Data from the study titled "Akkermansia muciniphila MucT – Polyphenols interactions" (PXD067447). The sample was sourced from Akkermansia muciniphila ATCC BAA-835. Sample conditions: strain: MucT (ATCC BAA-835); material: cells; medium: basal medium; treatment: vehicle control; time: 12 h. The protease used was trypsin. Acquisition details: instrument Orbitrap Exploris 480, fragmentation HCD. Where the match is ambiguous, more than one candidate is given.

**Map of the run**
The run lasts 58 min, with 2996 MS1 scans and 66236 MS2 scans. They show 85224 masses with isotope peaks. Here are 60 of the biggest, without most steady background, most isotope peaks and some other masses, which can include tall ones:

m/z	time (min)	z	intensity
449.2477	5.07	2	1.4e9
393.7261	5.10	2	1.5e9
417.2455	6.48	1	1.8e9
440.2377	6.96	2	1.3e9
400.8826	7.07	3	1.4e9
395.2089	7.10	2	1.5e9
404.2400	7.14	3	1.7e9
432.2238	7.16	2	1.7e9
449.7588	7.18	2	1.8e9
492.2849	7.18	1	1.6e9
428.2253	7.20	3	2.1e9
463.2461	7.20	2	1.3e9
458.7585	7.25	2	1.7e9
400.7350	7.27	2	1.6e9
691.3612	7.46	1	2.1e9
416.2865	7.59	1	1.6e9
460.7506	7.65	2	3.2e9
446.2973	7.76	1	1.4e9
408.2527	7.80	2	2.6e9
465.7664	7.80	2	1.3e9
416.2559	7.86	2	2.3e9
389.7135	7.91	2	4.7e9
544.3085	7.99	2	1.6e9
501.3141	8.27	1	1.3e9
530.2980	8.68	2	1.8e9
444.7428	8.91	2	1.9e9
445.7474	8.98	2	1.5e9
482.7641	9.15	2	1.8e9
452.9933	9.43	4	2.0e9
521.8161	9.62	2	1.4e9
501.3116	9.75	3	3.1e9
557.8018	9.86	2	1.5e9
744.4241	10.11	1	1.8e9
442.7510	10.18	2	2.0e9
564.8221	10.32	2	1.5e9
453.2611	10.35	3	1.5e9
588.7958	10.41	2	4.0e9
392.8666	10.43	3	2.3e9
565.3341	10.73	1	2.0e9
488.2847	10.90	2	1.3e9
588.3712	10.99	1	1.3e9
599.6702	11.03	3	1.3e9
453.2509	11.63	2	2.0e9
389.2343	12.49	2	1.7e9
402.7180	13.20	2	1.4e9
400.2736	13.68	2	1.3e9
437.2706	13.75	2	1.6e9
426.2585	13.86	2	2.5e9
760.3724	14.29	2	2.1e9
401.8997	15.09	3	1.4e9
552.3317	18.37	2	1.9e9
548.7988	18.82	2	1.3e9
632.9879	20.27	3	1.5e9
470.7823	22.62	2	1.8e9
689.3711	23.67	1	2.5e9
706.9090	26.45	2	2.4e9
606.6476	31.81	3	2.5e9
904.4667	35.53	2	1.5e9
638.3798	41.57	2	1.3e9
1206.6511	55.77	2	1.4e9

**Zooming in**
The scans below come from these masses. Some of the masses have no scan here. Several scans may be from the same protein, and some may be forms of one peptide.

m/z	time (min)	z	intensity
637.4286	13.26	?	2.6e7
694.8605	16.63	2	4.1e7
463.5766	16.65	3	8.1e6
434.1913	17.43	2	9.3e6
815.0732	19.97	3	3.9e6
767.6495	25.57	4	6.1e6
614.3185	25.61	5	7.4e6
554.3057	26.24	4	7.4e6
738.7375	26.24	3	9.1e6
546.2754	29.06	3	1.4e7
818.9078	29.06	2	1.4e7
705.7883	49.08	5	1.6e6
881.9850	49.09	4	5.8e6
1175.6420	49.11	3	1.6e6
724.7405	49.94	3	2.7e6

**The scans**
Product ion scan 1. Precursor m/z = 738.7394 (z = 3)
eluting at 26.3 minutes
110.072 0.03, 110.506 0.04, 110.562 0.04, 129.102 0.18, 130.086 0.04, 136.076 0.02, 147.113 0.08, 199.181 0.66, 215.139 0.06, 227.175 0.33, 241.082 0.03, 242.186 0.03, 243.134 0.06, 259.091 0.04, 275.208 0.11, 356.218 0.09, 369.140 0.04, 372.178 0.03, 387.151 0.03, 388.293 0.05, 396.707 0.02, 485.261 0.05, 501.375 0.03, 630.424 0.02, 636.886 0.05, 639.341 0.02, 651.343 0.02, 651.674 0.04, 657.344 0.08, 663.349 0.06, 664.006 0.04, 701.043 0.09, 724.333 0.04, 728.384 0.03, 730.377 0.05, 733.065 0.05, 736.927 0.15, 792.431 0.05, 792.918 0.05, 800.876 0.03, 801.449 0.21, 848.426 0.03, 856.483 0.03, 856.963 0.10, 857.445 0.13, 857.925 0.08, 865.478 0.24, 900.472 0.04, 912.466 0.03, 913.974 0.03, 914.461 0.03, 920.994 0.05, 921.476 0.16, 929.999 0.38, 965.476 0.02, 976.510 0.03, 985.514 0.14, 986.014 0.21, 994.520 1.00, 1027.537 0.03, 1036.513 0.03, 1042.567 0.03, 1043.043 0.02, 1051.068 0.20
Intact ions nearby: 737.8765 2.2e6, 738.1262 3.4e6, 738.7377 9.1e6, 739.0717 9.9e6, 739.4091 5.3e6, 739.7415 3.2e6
Ranking: {"LLEEQEAEASRKAEEIIKK": 0.99}
Ions assigned: 129.102 y1-H2O, 130.086 y1-NH3, 147.113 y1, 199.181 a2, 215.139 int(LE-CO), 227.175 b2, 241.082 int(EE-H2O), 242.186 int(IK), 243.134 int(LE), 259.091 int(EE), 275.208 y2, 356.218 b3, 369.140 int(EEQ-H2O), 372.178 int(LEE), 387.151 int(EEQ), 388.293 y3, 485.261 b4, 501.375 y4, 630.424 y5, 636.886 y11++, 663.349 y17+++, 701.043 y18+++, 728.384 b13++, 733.065 parent-NH3+++, 736.927 y13++, 801.449 y14++, 856.963 y15-NH3++, 865.478 y15++, 920.994 y16-H2O++, 929.999 y16++, 985.514 y17-H2O++, 986.014 y17-NH3++, 994.520 y17++, 1051.068 y18++

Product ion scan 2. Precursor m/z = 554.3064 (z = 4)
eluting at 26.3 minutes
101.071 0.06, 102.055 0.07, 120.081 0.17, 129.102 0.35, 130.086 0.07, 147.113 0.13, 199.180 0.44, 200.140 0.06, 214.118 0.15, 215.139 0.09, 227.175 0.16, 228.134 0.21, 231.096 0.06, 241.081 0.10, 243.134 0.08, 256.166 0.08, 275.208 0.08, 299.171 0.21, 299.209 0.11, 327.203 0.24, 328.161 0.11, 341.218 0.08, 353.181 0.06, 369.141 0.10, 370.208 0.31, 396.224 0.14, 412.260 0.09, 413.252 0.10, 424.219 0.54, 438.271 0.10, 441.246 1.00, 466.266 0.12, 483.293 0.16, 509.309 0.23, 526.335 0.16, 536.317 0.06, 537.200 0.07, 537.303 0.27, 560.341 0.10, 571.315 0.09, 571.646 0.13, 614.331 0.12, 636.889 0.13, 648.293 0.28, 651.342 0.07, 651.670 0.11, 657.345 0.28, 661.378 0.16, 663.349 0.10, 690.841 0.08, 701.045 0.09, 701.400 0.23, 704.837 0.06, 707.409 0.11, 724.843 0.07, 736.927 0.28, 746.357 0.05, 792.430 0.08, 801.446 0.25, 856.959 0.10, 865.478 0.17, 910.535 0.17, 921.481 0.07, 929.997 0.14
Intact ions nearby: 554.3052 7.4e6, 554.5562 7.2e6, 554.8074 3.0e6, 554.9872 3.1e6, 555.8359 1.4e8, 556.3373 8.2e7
Same neutral mass as scan 1, in a different charge state and at about the same time. The peaks in common include scan 1's y2, y11++, y13++, y14++, y15++, y16++, y17+++ and y18+++.
Ranking: {"LLEEQEAEASRKAEEIIKK": 0.99}
Ions assigned: 101.071 immonium Q, 102.055 immonium E, 129.102 y1-H2O, 130.086 y1-NH3, 147.113 y1, 199.180 a2, 227.175 b2, 275.208 y2, 636.889 y11++, 663.349 y17+++, 701.045 y18+++, 736.927 y13++, 801.446 y14++, 856.959 y15-NH3++, 865.478 y15++, 921.481 y16-NH3++, 929.997 y16++

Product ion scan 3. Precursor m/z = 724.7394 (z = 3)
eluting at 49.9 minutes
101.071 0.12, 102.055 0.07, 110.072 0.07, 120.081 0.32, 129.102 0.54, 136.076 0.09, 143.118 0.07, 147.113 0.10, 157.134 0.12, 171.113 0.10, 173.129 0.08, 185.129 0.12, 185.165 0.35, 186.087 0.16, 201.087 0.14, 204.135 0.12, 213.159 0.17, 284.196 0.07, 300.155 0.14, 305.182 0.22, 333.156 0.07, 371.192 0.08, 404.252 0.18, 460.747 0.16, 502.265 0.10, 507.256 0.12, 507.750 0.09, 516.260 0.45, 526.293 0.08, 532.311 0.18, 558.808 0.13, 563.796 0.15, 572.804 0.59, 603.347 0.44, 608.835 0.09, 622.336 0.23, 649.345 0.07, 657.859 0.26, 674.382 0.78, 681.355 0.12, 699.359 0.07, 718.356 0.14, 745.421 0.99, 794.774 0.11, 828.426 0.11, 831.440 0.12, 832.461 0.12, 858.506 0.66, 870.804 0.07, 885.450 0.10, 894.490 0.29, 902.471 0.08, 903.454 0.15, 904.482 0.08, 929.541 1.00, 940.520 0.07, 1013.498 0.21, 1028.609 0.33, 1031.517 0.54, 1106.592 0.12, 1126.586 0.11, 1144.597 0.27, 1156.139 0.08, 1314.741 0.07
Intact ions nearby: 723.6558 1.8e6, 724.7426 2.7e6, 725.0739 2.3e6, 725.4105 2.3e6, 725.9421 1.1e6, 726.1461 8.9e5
Ranking: {"EALKEQFGQLVALAAAQVTGK": 0.99}
Ions assigned: 101.071 immonium Q, 102.055 a1, 120.081 immonium F, 129.102 y1-H2O, 143.118 int(VA-CO), 147.113 y1, 157.134 int(AL-CO), 171.113 int(VA), 185.129 int(AL), 185.165 int(LV-CO), 186.087 int(GQ), 201.087 b2, 204.135 y2, 213.159 int(LV), 284.196 int(LVA), 305.182 y3, 333.156 int(QFG), 404.252 y4, 507.256 b9-H2O++, 507.750 b9-NH3++, 516.260 b9++, 532.311 y5, 563.796 b10-H2O++, 572.804 b10++, 603.347 y6, 622.336 b11++, 649.345 b12-NH3++, 657.859 b12++, 674.382 y7, 681.355 b6-H2O, 699.359 b6, 745.421 y8, 828.426 b7-H2O, 858.506 y9, 885.450 b8-H2O, 903.454 b8, 929.541 y10, 1013.498 b9-H2O, 1028.609 y11, 1031.517 b9, 1126.586 b10-H2O, 1144.597 b10

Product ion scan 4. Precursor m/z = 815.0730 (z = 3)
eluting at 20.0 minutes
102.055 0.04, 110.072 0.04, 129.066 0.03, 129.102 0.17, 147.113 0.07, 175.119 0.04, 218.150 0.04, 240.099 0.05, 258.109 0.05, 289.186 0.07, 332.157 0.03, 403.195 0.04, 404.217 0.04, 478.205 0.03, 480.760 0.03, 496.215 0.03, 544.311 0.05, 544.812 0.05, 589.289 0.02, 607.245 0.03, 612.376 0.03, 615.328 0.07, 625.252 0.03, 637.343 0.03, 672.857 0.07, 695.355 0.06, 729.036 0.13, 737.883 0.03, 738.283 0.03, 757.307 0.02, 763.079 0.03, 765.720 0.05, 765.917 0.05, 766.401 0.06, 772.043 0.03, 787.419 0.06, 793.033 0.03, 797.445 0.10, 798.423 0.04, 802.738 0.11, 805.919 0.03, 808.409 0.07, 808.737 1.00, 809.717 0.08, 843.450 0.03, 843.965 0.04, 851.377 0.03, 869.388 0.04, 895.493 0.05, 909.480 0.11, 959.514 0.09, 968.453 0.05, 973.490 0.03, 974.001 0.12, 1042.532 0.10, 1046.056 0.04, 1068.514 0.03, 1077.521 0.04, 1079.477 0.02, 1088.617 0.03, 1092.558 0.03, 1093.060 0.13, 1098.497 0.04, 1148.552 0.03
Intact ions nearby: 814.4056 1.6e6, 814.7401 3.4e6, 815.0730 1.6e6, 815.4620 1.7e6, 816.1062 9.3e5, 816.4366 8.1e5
Ranking: {"EQTHEMLVEAGEKGQEKIDAAK picked at isotope +2": 0.99}
Ions assigned: 102.055 a1, 110.072 immonium H, 129.066 int(AG), 129.102 y1-H2O, 147.113 y1, 218.150 y2, 240.099 b2-H2O, 258.109 b2, 289.186 y3, 404.217 y4, 478.205 b4-H2O, 496.215 b4, 544.311 y10++, 544.812 y10++ 13C, 607.245 b5-H2O, 625.252 b5, 637.343 y12++, 672.857 y13++, 738.283 b6-H2O, 808.409 parent-H2O+++, 808.737 parent-NH3+++, 843.450 y16++, 851.377 b7-H2O, 869.388 b7, 959.514 y9, 968.453 b8, 973.490 y18++, 1068.514 b19-NH3++, 1079.477 b9-H2O, 1092.558 y20++, 1093.060 y20++ 13C

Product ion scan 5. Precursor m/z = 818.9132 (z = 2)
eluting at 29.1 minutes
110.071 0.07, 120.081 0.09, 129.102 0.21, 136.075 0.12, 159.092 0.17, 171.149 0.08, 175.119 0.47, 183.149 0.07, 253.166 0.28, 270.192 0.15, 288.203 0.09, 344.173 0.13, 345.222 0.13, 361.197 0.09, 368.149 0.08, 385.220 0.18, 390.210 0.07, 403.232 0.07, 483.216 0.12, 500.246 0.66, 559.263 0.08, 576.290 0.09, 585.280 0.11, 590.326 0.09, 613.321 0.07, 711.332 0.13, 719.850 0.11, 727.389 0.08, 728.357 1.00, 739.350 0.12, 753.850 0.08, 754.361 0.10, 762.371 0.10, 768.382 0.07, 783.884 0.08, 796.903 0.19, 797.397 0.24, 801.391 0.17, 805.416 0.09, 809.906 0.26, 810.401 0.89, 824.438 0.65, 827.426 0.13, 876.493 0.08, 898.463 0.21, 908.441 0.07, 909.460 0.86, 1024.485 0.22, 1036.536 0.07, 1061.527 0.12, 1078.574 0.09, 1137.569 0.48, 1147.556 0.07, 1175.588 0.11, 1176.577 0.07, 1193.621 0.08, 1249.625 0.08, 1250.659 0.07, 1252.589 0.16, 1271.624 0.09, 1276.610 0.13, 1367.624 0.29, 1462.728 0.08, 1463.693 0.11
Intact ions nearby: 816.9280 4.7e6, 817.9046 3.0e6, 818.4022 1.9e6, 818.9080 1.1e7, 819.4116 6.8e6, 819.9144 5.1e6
Ranking: {"LRDDLDVAYNTWR": 0.90}
Ions assigned: 136.075 immonium Y, 159.092 immonium W, 175.119 y1, 253.166 b2-NH3, 270.192 b2, 344.173 y2-NH3, 361.197 y2, 385.220 b3, 483.216 b4-NH3, 500.246 b4, 559.263 y4-NH3, 576.290 y4, 711.332 b6-NH3, 728.357 b6, 739.350 y5, 753.850 y12-NH3++, 762.371 y12++, 809.906 parent-H2O++, 827.426 b7, 898.463 b8, 909.460 y7, 1024.485 y8, 1061.527 b9, 1137.569 y9, 1252.589 y10, 1276.610 b11, 1367.624 y11

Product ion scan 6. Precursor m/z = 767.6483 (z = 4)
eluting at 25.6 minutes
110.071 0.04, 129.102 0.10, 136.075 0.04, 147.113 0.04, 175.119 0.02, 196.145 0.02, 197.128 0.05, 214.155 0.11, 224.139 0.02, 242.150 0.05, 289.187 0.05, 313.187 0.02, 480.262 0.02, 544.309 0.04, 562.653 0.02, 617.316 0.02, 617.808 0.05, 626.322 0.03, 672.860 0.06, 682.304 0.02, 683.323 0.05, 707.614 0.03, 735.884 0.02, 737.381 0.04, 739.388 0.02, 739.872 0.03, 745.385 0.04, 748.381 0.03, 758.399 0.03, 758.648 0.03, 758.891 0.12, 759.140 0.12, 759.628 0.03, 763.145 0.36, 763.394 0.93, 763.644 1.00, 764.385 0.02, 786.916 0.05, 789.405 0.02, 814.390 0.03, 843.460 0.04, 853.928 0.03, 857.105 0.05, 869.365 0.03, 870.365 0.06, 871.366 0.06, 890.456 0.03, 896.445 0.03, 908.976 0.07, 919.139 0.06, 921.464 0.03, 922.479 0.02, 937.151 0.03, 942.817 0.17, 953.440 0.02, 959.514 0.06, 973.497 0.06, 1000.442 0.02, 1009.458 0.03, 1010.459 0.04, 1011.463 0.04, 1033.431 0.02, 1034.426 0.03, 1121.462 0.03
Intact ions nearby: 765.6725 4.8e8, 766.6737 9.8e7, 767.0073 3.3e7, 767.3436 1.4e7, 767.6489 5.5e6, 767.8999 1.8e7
Ranking: {"QLASVKEQTHEMLVEAGEKGQEKIDAAK": 0.99}
Ions assigned: 110.071 immonium H, 129.102 y1-H2O, 147.113 y1, 214.155 a2, 224.139 b2-H2O, 242.150 b2, 289.187 y3, 313.187 b3, 480.262 y9++, 544.309 y10++, 617.316 b11-H2O++, 617.808 b11-NH3++, 626.322 b11++, 672.860 y13++, 683.323 b12-NH3++, 737.381 y14++, 739.872 b13-NH3++, 748.381 b13++, 763.145 parent-H2O++++, 763.394 parent-NH3++++, 763.644 parent-NH3++++ 13C, 786.916 y15++, 789.405 b14-NH3++, 843.460 y16++, 853.928 b15-NH3++, 857.105 y23+++, 908.976 y17++, 919.139 y25+++, 942.817 y26+++, 959.514 y9, 973.497 y18++

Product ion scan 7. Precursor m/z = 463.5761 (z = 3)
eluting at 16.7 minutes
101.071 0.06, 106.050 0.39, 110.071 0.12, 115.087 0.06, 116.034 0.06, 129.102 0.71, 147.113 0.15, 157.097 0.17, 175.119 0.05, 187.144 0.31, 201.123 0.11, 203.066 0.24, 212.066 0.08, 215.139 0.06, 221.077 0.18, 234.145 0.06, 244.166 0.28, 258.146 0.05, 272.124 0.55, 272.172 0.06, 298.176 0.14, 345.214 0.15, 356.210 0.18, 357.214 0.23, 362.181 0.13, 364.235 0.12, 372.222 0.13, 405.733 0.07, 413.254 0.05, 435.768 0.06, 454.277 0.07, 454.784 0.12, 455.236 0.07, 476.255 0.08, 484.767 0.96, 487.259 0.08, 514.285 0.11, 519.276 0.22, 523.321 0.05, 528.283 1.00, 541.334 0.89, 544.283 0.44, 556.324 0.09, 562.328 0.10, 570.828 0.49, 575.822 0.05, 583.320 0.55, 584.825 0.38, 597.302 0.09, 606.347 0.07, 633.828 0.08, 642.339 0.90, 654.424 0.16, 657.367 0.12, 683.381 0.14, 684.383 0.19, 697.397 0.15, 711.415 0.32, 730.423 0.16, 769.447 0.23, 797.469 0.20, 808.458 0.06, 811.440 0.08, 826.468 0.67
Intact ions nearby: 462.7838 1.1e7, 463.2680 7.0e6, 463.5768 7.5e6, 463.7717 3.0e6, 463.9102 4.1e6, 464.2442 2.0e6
Ranking: {"RINREAIDSLDS": 0.90}
Ions assigned: 106.050 y1, 203.066 y2-H2O, 221.077 y2, 476.255 b8-NH3++, 484.767 b8++, 519.276 b9-H2O++, 528.283 b9++, 575.822 b10-H2O++, 584.825 b10++, 633.828 b11-NH3++, 642.339 b11++

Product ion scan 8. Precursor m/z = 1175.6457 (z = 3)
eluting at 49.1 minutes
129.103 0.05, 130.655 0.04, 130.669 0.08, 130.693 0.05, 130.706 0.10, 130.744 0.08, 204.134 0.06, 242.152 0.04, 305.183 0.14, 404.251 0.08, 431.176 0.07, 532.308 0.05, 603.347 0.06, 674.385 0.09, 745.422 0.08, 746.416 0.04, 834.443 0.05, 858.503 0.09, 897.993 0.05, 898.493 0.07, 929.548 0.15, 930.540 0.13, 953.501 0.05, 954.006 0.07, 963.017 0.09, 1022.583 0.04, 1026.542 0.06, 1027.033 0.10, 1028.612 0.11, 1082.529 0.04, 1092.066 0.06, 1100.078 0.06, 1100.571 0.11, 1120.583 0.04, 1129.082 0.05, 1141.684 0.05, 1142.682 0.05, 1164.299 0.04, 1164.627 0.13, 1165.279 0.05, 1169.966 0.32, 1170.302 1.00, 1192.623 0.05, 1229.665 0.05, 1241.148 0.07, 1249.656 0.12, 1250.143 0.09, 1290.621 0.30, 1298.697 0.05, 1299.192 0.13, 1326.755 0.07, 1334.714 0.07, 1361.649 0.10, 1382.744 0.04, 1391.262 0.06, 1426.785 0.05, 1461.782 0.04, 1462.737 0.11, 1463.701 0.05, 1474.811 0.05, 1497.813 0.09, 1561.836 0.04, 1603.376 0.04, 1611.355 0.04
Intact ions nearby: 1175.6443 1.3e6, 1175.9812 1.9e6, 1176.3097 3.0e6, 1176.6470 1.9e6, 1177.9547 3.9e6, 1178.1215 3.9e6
Against scan 3, this peptide measures about 1352.72 Da heavier. Shared peaks include scan 3's y4, y5, y6, y7, y8, y9, y10 and y11. Shifted by that mass, divided by the ion's charge: scan 3's b9++ to 1192.623 (b20++ here), b11++ to 1298.697 (b22++ here).
Ranking: {"QLAELEQQKEREALKEQFGQLVALAAAQVTGK": 0.90}
Ions assigned: 129.103 y1-H2O, 204.134 y2, 242.152 b2, 305.183 y3, 404.251 y4, 532.308 y5, 603.347 y6, 674.385 y7, 745.422 y8, 858.503 y9, 897.993 b15++, 898.493 b15++ 13C, 929.548 y10, 953.501 b16-H2O++, 954.006 b16-NH3++, 1026.542 b17++, 1028.612 y11, 1100.078 b18++, 1100.571 b18++ 13C, 1141.684 y12, 1142.682 y12 13C, 1169.966 parent-NH3+++, 1170.302 parent-NH3+++ 13C, 1192.623 b20++, 1298.697 b22++, 1299.192 b22++ 13C, 1461.782 b26++

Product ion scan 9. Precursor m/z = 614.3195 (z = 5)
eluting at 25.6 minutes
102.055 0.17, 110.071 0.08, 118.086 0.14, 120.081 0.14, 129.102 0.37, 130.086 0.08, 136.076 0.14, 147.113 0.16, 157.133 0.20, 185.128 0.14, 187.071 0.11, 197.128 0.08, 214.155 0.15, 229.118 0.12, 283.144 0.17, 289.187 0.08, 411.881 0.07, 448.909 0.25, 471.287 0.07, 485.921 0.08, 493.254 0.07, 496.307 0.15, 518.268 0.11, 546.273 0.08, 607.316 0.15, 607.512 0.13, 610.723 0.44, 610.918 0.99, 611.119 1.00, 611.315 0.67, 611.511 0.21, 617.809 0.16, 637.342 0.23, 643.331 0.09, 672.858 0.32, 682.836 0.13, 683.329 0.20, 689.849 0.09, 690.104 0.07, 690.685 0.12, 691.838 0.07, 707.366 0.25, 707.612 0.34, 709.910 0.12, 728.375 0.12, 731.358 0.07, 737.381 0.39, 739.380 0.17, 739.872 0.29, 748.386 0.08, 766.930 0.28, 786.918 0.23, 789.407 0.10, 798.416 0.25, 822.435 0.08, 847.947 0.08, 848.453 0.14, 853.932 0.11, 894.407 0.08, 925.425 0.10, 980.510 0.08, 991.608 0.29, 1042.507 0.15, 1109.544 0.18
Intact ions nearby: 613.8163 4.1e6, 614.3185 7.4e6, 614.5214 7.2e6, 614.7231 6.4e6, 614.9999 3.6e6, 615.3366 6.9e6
The same neutral mass as scan 6, at another charge and at about the same time. Shared peaks include scan 6's b13++, y1, y3, y13++, y14++ and y15++.
Ranking: {"QLASVKEQTHEMLVEAGEKGQEKIDAAK": 0.90}
Ions assigned: 102.055 immonium E, 110.071 immonium H, 129.102 y1-H2O, 130.086 y1-NH3, 147.113 y1, 157.133 int(LA-CO), 185.128 int(LA), 187.071 int(GE), 214.155 a2, 229.118 int(VE), 289.187 y3, 448.909 y13+++, 610.723 parent-H2O^5, 610.918 parent-NH3^5, 611.119 parent-NH3^5 13C, 611.315 parent-NH3^5 13C2, 611.511 parent-NH3^5 13C3, 617.809 b11-NH3++, 637.342 y12++, 672.858 y13++, 682.836 b12-H2O++, 683.329 b12-NH3++, 691.838 b12++, 728.375 y14-H2O++, 737.381 y14++, 739.380 b13-H2O++, 739.872 b13-NH3++, 748.386 b13++, 786.918 y15++, 789.407 b14-NH3++, 853.932 b15-NH3++, 980.510 y27+++

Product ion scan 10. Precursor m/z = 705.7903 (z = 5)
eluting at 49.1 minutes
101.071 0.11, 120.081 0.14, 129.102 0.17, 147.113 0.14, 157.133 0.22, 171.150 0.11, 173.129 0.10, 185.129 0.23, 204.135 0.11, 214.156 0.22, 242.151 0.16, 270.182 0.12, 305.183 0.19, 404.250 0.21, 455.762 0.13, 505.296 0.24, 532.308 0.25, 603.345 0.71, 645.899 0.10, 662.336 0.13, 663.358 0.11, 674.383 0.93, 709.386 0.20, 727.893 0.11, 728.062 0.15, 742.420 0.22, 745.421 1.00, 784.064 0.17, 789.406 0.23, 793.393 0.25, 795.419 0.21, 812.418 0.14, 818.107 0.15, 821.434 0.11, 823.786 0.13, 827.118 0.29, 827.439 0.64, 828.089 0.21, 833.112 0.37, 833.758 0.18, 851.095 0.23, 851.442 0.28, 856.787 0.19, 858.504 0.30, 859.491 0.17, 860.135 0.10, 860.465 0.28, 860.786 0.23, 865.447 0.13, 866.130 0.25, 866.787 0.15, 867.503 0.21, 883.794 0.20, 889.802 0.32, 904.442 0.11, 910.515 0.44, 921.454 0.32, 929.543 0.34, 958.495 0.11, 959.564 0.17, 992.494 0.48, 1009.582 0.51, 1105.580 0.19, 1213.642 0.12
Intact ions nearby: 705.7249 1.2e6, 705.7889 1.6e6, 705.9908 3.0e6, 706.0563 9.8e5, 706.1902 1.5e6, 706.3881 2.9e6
The same neutral mass as scan 8, at another charge and at about the same time. The peaks in common include scan 8's y3, y4, y5, y6, y7, y8, y9 and y10.
Ranking: {"QLAELEQQKEREALKEQFGQLVALAAAQVTGK": 0.90}
Ions assigned: 101.071 a1, 120.081 immonium F, 129.102 y1-H2O, 147.113 y1, 204.135 y2, 214.156 a2, 242.151 b2, 305.183 y3, 404.250 y4, 532.308 y5, 603.345 y6, 674.383 y7, 745.421 y8, 795.419 b20+++, 812.418 b7, 833.112 b21+++, 858.504 y9, 866.130 b22+++, 889.802 b23+++, 929.543 y10
Probable co-eluting peptide: GLVKWSAPAVLAQMDTLWK, charge 3, m/z 705.39; its peaks: 270.182 b3, 793.393 y6, 910.515 b9, 921.454 y7, 992.494 y8, 1009.582 b10

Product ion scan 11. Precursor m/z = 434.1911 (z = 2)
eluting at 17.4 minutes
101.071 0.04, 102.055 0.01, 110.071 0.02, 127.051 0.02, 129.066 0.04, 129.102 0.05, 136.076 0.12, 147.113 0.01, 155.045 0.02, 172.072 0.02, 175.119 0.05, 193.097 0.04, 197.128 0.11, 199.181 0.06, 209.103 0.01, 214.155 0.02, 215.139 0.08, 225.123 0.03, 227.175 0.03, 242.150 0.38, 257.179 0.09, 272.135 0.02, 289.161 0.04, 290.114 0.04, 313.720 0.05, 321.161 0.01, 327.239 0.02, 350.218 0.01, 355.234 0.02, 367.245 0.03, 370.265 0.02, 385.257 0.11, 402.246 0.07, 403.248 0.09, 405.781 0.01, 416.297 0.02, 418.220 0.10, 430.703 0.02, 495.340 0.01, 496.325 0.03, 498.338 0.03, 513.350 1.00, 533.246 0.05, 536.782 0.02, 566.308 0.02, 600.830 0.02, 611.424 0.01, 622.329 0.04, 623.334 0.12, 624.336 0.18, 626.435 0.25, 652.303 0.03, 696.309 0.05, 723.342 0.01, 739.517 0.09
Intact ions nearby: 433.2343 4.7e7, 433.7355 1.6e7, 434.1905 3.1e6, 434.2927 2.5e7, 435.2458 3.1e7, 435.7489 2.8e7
Ranking: {"GNYDGWR": 0.90}
Ions assigned: 136.076 immonium Y, 155.045 b2-NH3, 172.072 b2, 175.119 y1, 418.220 y3, 533.246 y4, 696.309 y5
Probable co-eluting peptide: GALLPLRK, charge 2, m/z 434.29; its peaks: 129.066 b2, 147.113 y1, 242.150 b3, 355.234 b4, 416.297 y3, 513.350 y4, 626.435 y5, 739.517 y6

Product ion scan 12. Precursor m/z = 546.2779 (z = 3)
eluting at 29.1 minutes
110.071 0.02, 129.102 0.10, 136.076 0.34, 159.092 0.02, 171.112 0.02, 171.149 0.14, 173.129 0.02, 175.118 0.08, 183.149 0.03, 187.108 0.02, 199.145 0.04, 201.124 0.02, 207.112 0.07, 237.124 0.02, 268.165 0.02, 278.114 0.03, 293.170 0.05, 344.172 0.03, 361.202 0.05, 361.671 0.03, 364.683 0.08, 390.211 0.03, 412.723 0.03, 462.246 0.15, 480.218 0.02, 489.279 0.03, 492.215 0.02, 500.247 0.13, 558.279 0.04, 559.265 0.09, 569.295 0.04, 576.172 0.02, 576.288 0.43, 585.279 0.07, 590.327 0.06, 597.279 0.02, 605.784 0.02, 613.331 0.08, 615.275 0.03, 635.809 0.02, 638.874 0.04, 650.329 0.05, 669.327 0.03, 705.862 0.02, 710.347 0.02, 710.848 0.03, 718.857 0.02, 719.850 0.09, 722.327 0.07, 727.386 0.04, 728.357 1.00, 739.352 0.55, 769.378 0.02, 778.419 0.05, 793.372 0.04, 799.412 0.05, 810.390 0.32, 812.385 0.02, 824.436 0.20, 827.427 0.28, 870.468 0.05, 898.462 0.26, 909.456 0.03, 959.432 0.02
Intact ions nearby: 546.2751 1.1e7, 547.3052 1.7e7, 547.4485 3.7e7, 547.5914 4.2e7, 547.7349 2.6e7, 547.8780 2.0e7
The same neutral mass as scan 5, at another charge and at about the same time. Recurring here: scan 5's b6, b7, b8, y1, y2, y4, y5 and y7.
Ranking: {"LRDDLDVAYNTWR": 0.90}
Ions assigned: 136.076 immonium Y, 159.092 immonium W, 171.112 int(VA), 175.118 y1, 278.114 int(YN), 344.172 y2-NH3, 361.202 y2, 361.671 y5-NH3++, 364.683 b6++, 462.246 y3, 500.247 b4, 558.279 y4-H2O, 559.265 y4-NH3, 576.288 y4, 613.331 b5, 710.347 b6-H2O, 722.327 y5-NH3, 728.357 b6, 739.352 y5, 810.390 y6, 827.427 b7, 870.468 a8, 898.462 b8, 909.456 y7

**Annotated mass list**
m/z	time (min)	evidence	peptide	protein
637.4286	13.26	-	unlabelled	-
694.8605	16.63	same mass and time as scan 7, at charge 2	RINREAIDSLDS	atpF
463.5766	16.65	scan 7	RINREAIDSLDS	atpF
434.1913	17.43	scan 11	GNYDGWR	Uncharacterized protein (B2UNY8)
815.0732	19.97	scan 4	EQTHEMLVEAGEKGQEKIDAAK picked at isotope +2	atpF
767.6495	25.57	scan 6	QLASVKEQTHEMLVEAGEKGQEKIDAAK	atpF
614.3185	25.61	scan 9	QLASVKEQTHEMLVEAGEKGQEKIDAAK	atpF
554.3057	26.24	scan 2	LLEEQEAEASRKAEEIIKK	atpF
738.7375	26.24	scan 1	LLEEQEAEASRKAEEIIKK	atpF
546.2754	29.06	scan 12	LRDDLDVAYNTWR	Uncharacterized protein (B2UNY8)
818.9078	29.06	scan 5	LRDDLDVAYNTWR	Uncharacterized protein (B2UNY8)
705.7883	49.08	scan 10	QLAELEQQKEREALKEQFGQLVALAAAQVTGK	atpF
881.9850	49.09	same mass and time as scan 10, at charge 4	QLAELEQQKEREALKEQFGQLVALAAAQVTGK	atpF
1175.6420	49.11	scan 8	QLAELEQQKEREALKEQFGQLVALAAAQVTGK	atpF
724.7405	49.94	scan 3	EALKEQFGQLVALAAAQVTGK	atpF

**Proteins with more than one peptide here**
- Scans 1, 2, 3, 4, 6, 7, 8, 9 and 10: 6 peptides of ATP synthase subunit b (atpF, B2UNX8). These scans cover residues 70-97, 103-121, 124-155 and 164-175 of its 175 residues.
- Scans 5, 11 and 12: 2 peptides of Uncharacterized protein (Amuc_0520, B2UNY8). These scans cover residues 31-43 and 49-55 of its 310 residues.